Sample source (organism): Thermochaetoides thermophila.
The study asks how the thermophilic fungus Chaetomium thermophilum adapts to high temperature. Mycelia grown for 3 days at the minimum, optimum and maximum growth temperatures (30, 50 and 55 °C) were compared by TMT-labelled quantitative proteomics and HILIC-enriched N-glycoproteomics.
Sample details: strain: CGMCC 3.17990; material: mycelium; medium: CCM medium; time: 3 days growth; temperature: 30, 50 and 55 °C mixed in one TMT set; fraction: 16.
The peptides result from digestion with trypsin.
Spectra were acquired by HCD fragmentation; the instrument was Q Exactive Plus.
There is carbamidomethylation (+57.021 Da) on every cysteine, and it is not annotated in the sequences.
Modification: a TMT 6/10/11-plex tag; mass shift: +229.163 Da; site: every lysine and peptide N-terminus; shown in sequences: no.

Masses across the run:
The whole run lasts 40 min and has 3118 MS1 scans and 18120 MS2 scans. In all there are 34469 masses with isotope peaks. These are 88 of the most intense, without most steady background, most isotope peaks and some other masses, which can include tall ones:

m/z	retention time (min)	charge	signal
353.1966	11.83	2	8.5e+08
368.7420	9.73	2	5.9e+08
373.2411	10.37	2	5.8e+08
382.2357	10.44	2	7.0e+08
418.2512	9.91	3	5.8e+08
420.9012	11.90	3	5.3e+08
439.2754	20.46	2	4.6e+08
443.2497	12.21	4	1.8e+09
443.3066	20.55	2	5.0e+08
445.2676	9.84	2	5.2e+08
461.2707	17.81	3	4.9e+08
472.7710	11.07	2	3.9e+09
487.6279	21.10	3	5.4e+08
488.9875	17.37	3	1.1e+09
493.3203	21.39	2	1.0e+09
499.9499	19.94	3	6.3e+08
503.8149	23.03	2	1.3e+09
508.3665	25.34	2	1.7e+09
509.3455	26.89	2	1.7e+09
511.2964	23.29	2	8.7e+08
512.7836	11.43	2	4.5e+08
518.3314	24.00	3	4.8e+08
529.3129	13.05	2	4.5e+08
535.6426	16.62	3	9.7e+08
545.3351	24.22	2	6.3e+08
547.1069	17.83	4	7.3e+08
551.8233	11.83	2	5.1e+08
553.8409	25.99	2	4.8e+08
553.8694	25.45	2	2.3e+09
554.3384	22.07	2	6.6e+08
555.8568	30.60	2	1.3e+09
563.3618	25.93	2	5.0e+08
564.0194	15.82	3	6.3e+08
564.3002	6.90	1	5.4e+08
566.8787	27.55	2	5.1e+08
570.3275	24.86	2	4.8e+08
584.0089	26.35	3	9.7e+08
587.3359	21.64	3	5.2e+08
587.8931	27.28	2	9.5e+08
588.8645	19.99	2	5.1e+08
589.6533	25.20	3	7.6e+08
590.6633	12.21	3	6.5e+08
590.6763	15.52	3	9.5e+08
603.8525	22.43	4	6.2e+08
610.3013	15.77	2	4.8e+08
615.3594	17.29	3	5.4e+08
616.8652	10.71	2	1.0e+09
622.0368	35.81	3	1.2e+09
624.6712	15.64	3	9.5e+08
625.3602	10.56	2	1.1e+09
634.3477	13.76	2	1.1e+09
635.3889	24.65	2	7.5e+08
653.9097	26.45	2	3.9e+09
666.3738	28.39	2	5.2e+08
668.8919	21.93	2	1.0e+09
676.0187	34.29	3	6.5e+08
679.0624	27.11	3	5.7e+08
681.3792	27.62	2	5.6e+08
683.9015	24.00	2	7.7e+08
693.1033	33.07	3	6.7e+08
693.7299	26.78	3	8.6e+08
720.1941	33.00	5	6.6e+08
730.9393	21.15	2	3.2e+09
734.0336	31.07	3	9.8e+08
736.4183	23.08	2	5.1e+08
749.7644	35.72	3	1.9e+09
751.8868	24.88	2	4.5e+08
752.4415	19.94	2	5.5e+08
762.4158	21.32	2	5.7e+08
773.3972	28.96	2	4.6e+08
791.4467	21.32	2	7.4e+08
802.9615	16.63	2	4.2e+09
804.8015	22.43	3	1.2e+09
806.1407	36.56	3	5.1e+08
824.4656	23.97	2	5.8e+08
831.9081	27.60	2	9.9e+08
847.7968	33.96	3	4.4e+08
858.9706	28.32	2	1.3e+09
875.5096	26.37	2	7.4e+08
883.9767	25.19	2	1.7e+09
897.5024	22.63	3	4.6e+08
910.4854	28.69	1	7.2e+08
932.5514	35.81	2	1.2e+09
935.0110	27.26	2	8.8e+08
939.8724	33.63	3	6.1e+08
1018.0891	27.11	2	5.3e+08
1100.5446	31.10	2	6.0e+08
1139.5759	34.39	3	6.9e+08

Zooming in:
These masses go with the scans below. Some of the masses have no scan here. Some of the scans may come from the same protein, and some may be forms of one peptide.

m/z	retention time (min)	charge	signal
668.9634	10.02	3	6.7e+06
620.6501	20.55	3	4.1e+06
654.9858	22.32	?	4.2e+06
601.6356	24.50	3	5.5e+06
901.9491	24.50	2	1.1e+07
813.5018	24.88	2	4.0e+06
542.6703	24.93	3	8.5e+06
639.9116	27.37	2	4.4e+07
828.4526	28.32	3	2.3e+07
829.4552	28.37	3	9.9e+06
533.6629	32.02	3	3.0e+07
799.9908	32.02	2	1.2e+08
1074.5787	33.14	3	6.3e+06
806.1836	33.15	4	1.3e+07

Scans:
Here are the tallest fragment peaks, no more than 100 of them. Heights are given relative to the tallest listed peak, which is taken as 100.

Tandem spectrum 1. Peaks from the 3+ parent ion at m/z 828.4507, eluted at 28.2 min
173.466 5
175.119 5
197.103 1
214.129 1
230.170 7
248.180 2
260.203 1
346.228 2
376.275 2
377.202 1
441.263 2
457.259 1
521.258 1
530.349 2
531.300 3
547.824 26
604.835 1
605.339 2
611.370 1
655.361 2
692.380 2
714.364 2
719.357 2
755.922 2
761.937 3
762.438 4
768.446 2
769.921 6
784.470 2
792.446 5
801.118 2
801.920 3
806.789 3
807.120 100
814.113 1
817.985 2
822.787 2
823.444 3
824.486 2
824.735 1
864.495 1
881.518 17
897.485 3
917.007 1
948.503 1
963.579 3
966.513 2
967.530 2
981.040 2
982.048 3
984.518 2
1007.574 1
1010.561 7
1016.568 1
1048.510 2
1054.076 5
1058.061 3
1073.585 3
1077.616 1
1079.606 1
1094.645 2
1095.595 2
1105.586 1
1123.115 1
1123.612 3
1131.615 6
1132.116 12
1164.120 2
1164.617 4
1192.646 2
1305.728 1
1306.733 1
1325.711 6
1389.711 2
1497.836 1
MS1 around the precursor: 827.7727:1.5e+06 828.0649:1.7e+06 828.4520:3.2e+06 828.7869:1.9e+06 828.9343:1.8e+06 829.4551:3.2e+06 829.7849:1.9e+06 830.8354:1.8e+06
Peak labels:
175.119  y1
784.470  y7
881.518  y8
441.263  y8^2+
1094.645  y10
547.824  y10^2+
605.339  y11^2+
761.937  y14^2+
982.048  y18^2+
1010.561  y19^2+
1054.076  y20^2+
377.202  b1
521.258  b3
719.357  b5
1048.510  b8
1389.711  b11
801.920  b13^2+
948.503  b16^2+
1105.586  b19^2+
864.495  y8-17
1077.616  y10-17
1192.646  y11-17
1305.728  y12-17
457.259  b3-64
655.361  b5-64
768.446  b6-64
897.485  b7-64
984.518  b8-64
1325.711  b11-64
807.120  precursor-64^3+
230.170  tag ion
762.438  y14^2+ iso1
1306.733  y12-17 iso1
Possible sequences:
* M(ox)SGPTLESILDGRPPVTVNVR	0.99
Protein: Putative 40S ribosomal protein (CTHT_0018890, G0S2Y0, Chaetomium thermophilum)

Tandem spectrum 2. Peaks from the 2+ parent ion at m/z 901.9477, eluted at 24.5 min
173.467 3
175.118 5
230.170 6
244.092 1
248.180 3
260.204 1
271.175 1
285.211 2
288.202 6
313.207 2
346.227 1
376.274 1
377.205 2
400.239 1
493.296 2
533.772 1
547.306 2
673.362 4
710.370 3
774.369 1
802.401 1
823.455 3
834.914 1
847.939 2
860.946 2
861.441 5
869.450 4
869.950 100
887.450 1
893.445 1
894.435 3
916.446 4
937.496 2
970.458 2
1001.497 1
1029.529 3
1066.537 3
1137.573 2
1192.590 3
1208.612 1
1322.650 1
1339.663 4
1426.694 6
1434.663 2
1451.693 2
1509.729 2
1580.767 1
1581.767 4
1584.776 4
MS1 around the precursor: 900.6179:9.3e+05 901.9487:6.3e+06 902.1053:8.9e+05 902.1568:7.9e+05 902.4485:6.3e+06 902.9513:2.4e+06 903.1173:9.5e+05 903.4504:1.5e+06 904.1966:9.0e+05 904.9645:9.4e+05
Peak labels:
175.118  y1
288.202  y2
673.362  y6
802.401  y7
916.446  y8
1029.529  y9
1192.590  y10
1339.663  y11
1426.694  y12
377.205  b1
774.369  b4
887.450  b5
1001.497  b6
271.175  y2-17
400.239  b2-64
547.306  b3-64
710.370  b4-64
823.455  b5-64
937.496  b6-64
1066.537  b7-64
1137.573  b8-64
1208.612  b9-64
1322.650  b10-64
1451.693  b11-64
869.950  precursor-64^2+
230.170  tag ion
Possible sequences:
* M(ox)SFYLNEAANEIR	0.99
Protein: Carnitine O-acetyltransferase, mitochondrial (CTHT_0034140, G0S646, Chaetomium thermophilum)

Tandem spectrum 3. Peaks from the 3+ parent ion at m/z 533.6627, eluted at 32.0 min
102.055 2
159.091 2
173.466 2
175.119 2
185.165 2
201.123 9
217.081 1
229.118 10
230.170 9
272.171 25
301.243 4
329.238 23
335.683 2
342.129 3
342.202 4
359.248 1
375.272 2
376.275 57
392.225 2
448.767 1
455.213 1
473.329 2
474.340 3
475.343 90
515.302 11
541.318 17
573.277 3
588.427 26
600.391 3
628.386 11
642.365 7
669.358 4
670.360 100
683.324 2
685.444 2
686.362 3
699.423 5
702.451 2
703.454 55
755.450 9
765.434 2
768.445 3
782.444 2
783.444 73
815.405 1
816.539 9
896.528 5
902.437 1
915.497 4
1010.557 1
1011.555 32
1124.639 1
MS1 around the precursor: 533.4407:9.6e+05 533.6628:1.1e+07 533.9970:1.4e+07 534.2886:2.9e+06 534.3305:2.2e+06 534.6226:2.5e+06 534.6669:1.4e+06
Peak labels:
376.275  y1
475.343  y2
588.427  y3
703.454  y4
816.539  y5
329.238  b1
541.318  b3
670.360  b4
783.444  b5
896.528  b6
1011.555  b7
1124.639  b8
359.248  y1-17
685.444  y4-18
765.434  b5-18
301.243  a1
642.365  a4
755.450  a5
201.123  internal ID-28
229.118  internal ID
342.129  internal PDE
342.202  internal IID
455.213  internal PDEI
683.324  internal PDEIID
102.055  E immonium
230.170  tag ion
Possible sequences:
* VPDEIIDIVK	0.99
Protein: Sm domain-containing protein (CTHT_0032950, G0S5H2, Chaetomium thermophilum)
Likely interfering peptide: DLGIASELWDPR [z=3] - y1 175.119, y2 272.171, b3 515.302, y4 573.277, b4 628.386, y5 686.362, b5 699.423, y6 815.405, y7 902.437, b7 915.497

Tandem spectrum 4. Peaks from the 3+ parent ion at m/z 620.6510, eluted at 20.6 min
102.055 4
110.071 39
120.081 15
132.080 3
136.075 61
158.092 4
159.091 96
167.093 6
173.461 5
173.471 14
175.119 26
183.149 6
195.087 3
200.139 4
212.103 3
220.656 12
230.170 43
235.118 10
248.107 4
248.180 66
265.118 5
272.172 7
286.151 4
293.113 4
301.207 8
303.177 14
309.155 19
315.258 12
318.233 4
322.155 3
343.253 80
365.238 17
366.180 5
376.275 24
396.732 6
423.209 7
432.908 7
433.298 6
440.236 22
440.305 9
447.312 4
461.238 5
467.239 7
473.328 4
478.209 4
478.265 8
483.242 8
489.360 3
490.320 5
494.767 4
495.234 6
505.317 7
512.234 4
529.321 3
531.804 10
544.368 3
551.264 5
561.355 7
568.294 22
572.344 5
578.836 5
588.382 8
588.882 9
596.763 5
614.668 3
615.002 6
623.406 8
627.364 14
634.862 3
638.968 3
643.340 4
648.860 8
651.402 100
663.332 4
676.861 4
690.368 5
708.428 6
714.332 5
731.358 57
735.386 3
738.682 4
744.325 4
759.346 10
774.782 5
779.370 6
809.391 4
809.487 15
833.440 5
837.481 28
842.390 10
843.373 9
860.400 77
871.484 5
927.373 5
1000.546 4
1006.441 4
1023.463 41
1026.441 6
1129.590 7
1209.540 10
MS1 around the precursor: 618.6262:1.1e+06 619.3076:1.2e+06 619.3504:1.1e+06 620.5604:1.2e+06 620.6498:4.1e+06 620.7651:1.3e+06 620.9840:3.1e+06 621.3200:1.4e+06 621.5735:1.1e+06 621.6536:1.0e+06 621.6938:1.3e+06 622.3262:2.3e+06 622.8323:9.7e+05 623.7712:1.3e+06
Peak labels:
175.119  y1
303.177  y2
440.236  y3
568.294  y4
731.358  y5
366.180  y5^2+
860.400  y6
1023.463  y7
512.234  y7^2+
1209.540  y8
759.346  y11^2+
343.253  b1
440.305  b2
651.402  b4
837.481  b5
1000.546  b6
1129.590  b7
158.092  y1-17
286.151  y2-17
423.209  y3-17
551.264  y4-17
714.332  y5-17
842.390  y6-18
843.373  y6-17
1006.441  y7-17
596.763  y8-17^2+
315.258  a1
623.406  a4
809.487  a5
212.103  internal PN
265.118  internal YE-28
293.113  internal YE
309.155  internal PPN
495.234  internal PPNW
102.055  E immonium
110.071  H immonium
136.075  Y immonium
159.091  W immonium
230.170  tag ion
Possible sequences:
* IPPNWYEYQHQR	0.99
Protein: Putative 40S ribosomal protein (CTHT_0018890, G0S2Y0, Chaetomium thermophilum)

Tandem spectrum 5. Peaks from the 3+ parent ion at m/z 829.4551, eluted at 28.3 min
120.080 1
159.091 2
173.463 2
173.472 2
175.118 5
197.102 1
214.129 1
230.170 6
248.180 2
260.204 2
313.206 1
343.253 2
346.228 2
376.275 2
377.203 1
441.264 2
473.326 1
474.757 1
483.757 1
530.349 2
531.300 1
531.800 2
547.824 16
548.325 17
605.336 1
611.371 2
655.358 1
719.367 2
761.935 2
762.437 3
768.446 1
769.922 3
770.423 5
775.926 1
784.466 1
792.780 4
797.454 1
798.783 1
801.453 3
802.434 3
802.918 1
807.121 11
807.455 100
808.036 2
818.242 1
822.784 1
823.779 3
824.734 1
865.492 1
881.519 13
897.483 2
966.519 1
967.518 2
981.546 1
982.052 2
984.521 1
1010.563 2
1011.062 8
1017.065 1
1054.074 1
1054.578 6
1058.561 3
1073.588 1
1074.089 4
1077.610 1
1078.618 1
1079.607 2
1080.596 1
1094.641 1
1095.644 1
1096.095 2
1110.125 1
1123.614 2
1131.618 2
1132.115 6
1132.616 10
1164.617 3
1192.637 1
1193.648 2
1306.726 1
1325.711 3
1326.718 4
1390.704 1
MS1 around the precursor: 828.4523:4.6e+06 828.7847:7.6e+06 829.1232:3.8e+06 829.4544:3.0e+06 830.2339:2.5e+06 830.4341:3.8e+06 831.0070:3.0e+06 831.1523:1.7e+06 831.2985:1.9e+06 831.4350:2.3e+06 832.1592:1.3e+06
Peak labels:
175.118  y1
784.466  y7
881.519  y8
441.264  y8^2+
1094.641  y10
547.824  y10^2+
605.336  y11^2+
761.935  y14^2+
982.052  y18^2+
1010.563  y19^2+
1054.074  y20^2+
377.203  b1
1077.610  y10-17
1192.637  y11-17
655.358  b5-64
768.446  b6-64
897.483  b7-64
984.521  b8-64
1325.711  b11-64
807.121  precursor-64^3+
822.784  precursor-17^3+
230.170  tag ion
548.325  y10^2+ iso1
762.437  y14^2+ iso1
807.455  precursor-64^3+ iso1
1011.062  y19^2+ iso1
1054.578  y20^2+ iso1
1078.618  y10-17 iso1
1095.644  y10 iso1
1193.648  y11-17 iso1
1326.718  b11-64 iso1
Possible sequences:
* M(ox)SGPTLESILDGRPPVTVNVR selected as M+3	0.99
Protein: Putative 40S ribosomal protein (CTHT_0018890, G0S2Y0, Chaetomium thermophilum)

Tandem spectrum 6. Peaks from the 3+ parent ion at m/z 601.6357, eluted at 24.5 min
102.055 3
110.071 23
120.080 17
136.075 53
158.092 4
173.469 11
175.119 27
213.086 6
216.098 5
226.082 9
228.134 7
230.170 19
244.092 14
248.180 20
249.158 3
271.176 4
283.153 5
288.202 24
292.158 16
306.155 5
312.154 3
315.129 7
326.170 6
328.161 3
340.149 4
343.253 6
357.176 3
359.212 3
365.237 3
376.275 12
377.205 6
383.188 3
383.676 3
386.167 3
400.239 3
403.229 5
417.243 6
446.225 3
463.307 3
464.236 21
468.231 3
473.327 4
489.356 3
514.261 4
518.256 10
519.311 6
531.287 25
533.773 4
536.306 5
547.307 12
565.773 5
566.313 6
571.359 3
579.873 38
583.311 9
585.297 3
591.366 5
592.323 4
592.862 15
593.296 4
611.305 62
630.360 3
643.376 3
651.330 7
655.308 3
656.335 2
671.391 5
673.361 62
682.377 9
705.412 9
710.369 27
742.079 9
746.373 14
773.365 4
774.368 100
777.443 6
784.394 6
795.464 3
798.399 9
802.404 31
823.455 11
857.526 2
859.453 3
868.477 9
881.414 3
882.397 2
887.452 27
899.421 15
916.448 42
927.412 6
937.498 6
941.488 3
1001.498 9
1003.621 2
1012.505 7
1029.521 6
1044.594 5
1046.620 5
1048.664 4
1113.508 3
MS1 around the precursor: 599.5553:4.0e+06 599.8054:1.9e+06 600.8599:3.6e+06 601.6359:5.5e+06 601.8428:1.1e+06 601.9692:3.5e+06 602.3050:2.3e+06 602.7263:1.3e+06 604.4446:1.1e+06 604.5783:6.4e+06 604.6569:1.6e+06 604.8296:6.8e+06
The same neutral mass as scan 2, in a different charge state and at about the same time. Shared peaks include scan 2's b5, b6, y1, y2, y6, y7, y8 and y9.
Peak labels:
175.119  y1
288.202  y2
417.243  y3
531.287  y4
673.361  y6
802.404  y7
916.448  y8
1029.521  y9
377.205  b1
464.236  b2
611.305  b3
774.368  b4
887.452  b5
1001.498  b6
158.092  y1-17
271.176  y2-17
514.261  y4-17
585.297  y5-17
656.335  y6-17
784.394  y7-18
899.421  y8-17
1012.505  y9-17
400.239  b2-64
446.225  b2-18
547.307  b3-64
593.296  b3-18
710.369  b4-64
823.455  b5-64
937.498  b6-64
1113.508  b7-17
583.311  a3
746.373  a4
859.453  a5
216.098  internal NE-28
226.082  internal NE-18
228.134  internal LN
244.092  internal NE
315.129  internal NEA
357.176  internal LNE
386.167  internal NEAA
102.055  E immonium
120.080  F immonium
136.075  Y immonium
230.170  tag ion
Possible sequences:
* M(ox)SFYLNEAANEIR	0.99
Protein: Carnitine O-acetyltransferase, mitochondrial (CTHT_0034140, G0S646, Chaetomium thermophilum)
Likely interfering peptide: FTNLYHFDCK [z=3] - y1 376.275, y2 536.306, y3 651.330, b4 705.412, y4 798.399, b5 868.477

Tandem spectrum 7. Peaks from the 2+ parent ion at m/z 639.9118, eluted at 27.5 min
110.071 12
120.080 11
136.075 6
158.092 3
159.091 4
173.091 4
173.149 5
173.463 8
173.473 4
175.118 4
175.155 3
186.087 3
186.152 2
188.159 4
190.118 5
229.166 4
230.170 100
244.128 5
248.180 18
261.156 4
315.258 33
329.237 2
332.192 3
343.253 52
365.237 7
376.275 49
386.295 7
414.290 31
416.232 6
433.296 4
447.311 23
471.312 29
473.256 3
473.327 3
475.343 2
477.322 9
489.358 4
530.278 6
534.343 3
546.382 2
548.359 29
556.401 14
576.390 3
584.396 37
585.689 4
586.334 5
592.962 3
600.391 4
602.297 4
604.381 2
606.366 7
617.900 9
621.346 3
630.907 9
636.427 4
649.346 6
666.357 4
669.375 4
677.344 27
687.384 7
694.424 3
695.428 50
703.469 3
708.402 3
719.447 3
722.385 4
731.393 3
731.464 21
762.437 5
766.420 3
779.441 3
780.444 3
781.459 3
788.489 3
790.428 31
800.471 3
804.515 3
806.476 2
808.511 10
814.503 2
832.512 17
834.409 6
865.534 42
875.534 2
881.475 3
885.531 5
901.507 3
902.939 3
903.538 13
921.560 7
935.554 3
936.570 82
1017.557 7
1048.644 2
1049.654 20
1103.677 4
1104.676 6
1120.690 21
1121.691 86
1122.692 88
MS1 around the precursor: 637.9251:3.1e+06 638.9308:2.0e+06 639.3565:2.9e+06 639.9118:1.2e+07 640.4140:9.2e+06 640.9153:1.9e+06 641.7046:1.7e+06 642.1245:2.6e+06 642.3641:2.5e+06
Peak labels:
376.275  y1
447.311  y2
548.359  y3
695.428  y4
808.511  y5
865.534  y6
936.570  y7
343.253  b1
414.290  b2
471.312  b3
584.396  b4
731.464  b5
832.512  b6
814.503  b6-18
885.531  b7-18
315.258  a1
386.295  a2
556.401  a4
703.469  a5
804.515  a6
630.907  precursor-18^2+
173.091  internal TA
120.080  F immonium
230.170  tag ion
Possible sequences:
* IAGIFTAK	0.99
Protein: Putative 40S ribosomal protein (CTHT_0018890, G0S2Y0, Chaetomium thermophilum)

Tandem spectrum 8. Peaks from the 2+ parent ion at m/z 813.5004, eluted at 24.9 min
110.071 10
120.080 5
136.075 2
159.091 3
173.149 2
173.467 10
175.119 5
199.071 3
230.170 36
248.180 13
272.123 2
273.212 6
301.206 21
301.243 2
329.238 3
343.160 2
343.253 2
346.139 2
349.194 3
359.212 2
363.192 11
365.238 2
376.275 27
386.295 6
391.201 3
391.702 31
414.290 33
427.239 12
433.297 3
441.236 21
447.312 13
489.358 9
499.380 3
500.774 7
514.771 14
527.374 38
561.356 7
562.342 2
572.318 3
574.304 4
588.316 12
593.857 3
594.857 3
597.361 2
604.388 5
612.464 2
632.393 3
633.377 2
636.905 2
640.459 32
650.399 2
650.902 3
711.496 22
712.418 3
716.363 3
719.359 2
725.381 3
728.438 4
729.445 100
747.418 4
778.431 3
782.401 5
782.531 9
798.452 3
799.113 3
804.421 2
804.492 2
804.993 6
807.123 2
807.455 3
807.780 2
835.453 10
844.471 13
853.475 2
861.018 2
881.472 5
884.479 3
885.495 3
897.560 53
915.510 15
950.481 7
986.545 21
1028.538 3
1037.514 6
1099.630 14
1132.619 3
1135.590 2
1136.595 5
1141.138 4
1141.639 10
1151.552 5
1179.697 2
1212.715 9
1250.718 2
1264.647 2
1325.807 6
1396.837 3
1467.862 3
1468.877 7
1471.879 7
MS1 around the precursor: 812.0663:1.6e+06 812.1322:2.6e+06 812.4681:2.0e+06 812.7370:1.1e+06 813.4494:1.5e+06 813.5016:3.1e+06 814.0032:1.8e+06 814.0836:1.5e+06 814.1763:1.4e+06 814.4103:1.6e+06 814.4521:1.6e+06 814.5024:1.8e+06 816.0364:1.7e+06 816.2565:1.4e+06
Peak labels:
376.275  y1
447.312  y2
561.356  y3
632.393  y4
729.445  y5
844.471  y6
915.510  y7
986.545  y8
1099.630  y9
1212.715  y10
1325.807  y11
301.206  b1
414.290  b2
527.374  b3
640.459  b4
711.496  b5
782.531  b6
897.560  b7
1179.697  b10
1250.718  b11
712.418  y5-17
273.212  a1
386.295  a2
499.380  a3
612.464  a4
804.492  precursor-18^2+
804.993  precursor-17^2+
230.170  tag ion
Possible sequences:
* AILLAADPANAK	0.99
Protein: Carnitine O-acetyltransferase, mitochondrial (CTHT_0034140, G0S646, Chaetomium thermophilum)

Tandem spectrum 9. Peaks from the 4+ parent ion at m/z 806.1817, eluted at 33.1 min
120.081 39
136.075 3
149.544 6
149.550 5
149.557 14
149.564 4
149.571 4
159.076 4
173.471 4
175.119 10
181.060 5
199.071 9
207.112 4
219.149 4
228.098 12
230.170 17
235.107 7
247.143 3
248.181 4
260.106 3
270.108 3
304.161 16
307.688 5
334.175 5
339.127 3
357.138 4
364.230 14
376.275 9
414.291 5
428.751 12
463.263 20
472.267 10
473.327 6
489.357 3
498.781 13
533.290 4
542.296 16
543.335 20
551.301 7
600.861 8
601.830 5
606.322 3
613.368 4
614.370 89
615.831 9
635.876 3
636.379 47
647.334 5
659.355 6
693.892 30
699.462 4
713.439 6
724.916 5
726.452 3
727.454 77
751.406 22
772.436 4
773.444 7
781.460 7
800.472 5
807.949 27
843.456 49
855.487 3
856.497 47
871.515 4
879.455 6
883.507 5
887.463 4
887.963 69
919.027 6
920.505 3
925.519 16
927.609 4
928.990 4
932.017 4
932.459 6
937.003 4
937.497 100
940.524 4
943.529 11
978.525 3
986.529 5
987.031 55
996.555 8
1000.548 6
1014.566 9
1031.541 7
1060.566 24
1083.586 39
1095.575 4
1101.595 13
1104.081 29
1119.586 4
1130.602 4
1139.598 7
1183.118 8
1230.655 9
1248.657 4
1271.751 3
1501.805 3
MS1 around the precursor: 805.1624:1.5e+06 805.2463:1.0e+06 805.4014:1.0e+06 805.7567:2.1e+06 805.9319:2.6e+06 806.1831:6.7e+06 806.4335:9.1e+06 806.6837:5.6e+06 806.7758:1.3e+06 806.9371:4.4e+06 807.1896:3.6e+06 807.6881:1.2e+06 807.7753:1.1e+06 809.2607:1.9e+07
Peak labels:
175.119  y1
304.161  y2
647.334  y5
843.456  y7
600.861  y8^2+
1271.751  y9
636.379  y9^2+
693.892  y10^2+
1501.805  y11
751.406  y11^2+
807.949  y12^2+
887.963  y13^2+
937.497  y14^2+
987.031  y15^2+
1060.566  y16^2+
1104.081  y17^2+
1139.598  y18^2+
1183.118  y19^2+
414.291  b2
543.335  b3
614.370  b4
727.454  b5
856.497  b6
943.529  b7
1014.566  b8
1101.595  b9
1248.657  b10
879.455  y13-17^2+
928.990  y14-17^2+
978.525  y15-17^2+
1095.575  y17-17^2+
1130.602  y18-18^2+
925.519  b7-18
996.555  b8-18
1083.586  b9-18
1230.655  b10-18
699.462  a5
159.076  internal SA
207.112  internal SF-28
219.149  internal FV-28
235.107  internal SF
247.143  internal FV
260.106  internal VC
334.175  internal SFV
659.355  internal DDAK
120.081  F immonium
230.170  tag ion
Possible sequences:
* AIEAIESASFVVCLDDAKPVTLEER selected as M+1	0.99
Protein: Carnitine O-acetyltransferase, mitochondrial (CTHT_0034140, G0S646, Chaetomium thermophilum)

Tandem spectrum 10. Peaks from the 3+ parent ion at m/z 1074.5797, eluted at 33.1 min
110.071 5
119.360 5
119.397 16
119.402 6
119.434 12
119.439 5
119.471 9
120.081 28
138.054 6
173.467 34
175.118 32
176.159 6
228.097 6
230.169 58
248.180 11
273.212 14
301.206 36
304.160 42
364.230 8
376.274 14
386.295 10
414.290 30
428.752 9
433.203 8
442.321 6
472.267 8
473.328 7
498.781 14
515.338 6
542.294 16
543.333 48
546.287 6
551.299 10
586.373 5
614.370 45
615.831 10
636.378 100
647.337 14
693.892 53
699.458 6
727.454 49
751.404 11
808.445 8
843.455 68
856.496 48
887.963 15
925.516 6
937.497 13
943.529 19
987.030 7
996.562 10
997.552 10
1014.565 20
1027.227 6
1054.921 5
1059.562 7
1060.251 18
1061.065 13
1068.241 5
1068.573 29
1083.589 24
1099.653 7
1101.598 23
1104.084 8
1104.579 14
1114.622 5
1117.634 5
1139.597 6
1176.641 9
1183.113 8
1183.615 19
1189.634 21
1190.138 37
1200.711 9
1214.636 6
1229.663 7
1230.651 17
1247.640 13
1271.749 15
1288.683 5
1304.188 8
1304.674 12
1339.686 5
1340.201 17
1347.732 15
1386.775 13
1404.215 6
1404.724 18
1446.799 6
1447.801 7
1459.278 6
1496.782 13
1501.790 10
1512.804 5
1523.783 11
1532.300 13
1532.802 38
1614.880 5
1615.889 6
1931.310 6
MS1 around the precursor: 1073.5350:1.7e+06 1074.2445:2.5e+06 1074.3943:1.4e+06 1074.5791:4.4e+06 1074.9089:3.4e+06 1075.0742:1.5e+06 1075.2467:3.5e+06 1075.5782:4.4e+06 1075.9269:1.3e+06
Peak labels:
175.118  y1
304.160  y2
433.203  y3
546.287  y4
647.337  y5
843.455  y7
1200.711  y8
1271.749  y9
636.378  y9^2+
1386.775  y10
693.892  y10^2+
1501.790  y11
751.404  y11^2+
1614.880  y12
887.963  y13^2+
937.497  y14^2+
987.030  y15^2+
1104.084  y17^2+
1139.597  y18^2+
1183.113  y19^2+
1247.640  y20^2+
1304.188  y21^2+
1339.686  y22^2+
1404.215  y23^2+
301.206  b1
414.290  b2
543.333  b3
614.370  b4
727.454  b5
856.496  b6
943.529  b7
1014.565  b8
1101.598  b9
1347.732  b11
1446.799  b12
1189.634  b18^2+
1459.278  b23^2+
925.516  b7-18
996.562  b8-18
1083.589  b9-18
1230.651  b10-18
273.212  a1
386.295  a2
515.338  a3
586.373  a4
699.458  a5
1068.241  precursor-18^3+
1068.573  precursor-17^3+
120.081  F immonium
230.169  tag ion
1104.579  y17^2+ iso1
1183.615  y19^2+ iso1
1190.138  b18^2+ iso1
1404.724  y23^2+ iso1
1447.801  b12 iso1
1615.889  y12 iso1
Possible sequences:
* AIEAIESASFVVCLDDAKPVTLEER selected as M+1	0.99
Protein: Carnitine O-acetyltransferase, mitochondrial (CTHT_0034140, G0S646, Chaetomium thermophilum)

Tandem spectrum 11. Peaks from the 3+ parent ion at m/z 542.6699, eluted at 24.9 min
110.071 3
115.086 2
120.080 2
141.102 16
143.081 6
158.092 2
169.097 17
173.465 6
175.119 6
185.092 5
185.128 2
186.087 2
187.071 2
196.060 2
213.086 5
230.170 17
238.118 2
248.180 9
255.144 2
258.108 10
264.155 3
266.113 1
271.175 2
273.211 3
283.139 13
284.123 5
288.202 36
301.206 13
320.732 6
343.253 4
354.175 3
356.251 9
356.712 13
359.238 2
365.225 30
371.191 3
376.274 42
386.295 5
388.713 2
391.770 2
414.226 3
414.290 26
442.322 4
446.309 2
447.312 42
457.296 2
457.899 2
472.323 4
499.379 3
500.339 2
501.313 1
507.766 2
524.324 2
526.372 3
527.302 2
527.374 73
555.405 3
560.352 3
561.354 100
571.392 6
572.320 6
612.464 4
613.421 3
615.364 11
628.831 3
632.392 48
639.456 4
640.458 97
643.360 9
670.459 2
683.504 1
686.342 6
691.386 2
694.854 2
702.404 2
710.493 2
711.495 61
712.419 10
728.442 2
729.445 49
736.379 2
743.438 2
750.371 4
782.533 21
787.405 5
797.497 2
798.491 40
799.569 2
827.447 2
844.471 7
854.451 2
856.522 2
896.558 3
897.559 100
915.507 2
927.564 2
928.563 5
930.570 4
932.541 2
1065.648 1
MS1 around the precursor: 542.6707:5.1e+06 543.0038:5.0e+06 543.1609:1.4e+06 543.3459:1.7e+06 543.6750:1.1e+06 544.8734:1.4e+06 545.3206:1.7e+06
The same neutral mass as scan 8, at another charge and at about the same time. Recurring here: scan 8's b7, y1, y2, y3, y4, y5, y6 and y7.
Peak labels:
376.274  y1
447.312  y2
561.354  y3
632.392  y4
729.445  y5
365.225  y5^2+
844.471  y6
915.507  y7
301.206  b1
414.290  b2
527.374  b3
640.458  b4
711.495  b5
782.533  b6
897.559  b7
1065.648  b9
615.364  y4-17
712.419  y5-17
356.712  y5-17^2+
827.447  y6-17
414.226  y6-17^2+
273.211  a1
386.295  a2
499.379  a3
612.464  a4
683.504  a5
115.086  internal AA-28
141.102  internal PA-28
143.081  internal AA
158.092  internal AN-28
169.097  internal PA
185.092  internal DP-28
185.128  internal LA
186.087  internal AN
187.071  internal AD
213.086  internal DP
258.108  internal AAD
283.139  internal PAN
284.123  internal ADP
354.175  internal PANA
371.191  internal LAAD
230.170  tag ion
Possible sequences:
* AILLAADPANAK	0.99
Protein: Carnitine O-acetyltransferase, mitochondrial (CTHT_0034140, G0S646, Chaetomium thermophilum)

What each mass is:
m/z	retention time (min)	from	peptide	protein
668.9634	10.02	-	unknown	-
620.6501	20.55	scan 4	IPPNWYEYQHQR	Putative 40S ribosomal protein (G0S2Y0)
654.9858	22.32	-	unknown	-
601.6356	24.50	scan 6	M(ox)SFYLNEAANEIR	Carnitine O-acetyltransferase, mitochondrial (G0S646)
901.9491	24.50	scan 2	M(ox)SFYLNEAANEIR	Carnitine O-acetyltransferase, mitochondrial (G0S646)
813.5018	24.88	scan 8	AILLAADPANAK	Carnitine O-acetyltransferase, mitochondrial (G0S646)
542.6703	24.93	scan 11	AILLAADPANAK	Carnitine O-acetyltransferase, mitochondrial (G0S646)
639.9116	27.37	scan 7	IAGIFTAK	Putative 40S ribosomal protein (G0S2Y0)
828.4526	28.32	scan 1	M(ox)SGPTLESILDGRPPVTVNVR	Putative 40S ribosomal protein (G0S2Y0)
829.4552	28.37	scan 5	M(ox)SGPTLESILDGRPPVTVNVR selected as M+3	Putative 40S ribosomal protein (G0S2Y0)
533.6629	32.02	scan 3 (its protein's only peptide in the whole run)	VPDEIIDIVK	Sm domain-containing protein (G0S5H2) (rests on one peptide)
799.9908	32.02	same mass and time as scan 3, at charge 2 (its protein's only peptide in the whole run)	VPDEIIDIVK	Sm domain-containing protein (G0S5H2) (rests on one peptide)
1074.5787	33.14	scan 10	AIEAIESASFVVCLDDAKPVTLEER selected as M+1	Carnitine O-acetyltransferase, mitochondrial (G0S646)
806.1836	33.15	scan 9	AIEAIESASFVVCLDDAKPVTLEER selected as M+1	Carnitine O-acetyltransferase, mitochondrial (G0S646)

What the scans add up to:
- Scans 1, 4, 5 and 7: 3 peptides of Putative 40S ribosomal protein (CTHT_0018890, G0S2Y0, Chaetomium thermophilum). These scans cover residues 124-131, 247-267 and 791-802 of its 1118 residues.
- Scans 2, 6, 8, 9, 10 and 11: 3 peptides of Carnitine O-acetyltransferase, mitochondrial (CTHT_0034140, G0S646, Chaetomium thermophilum). These scans cover residues 257-293 and 585-597 of its 611 residues.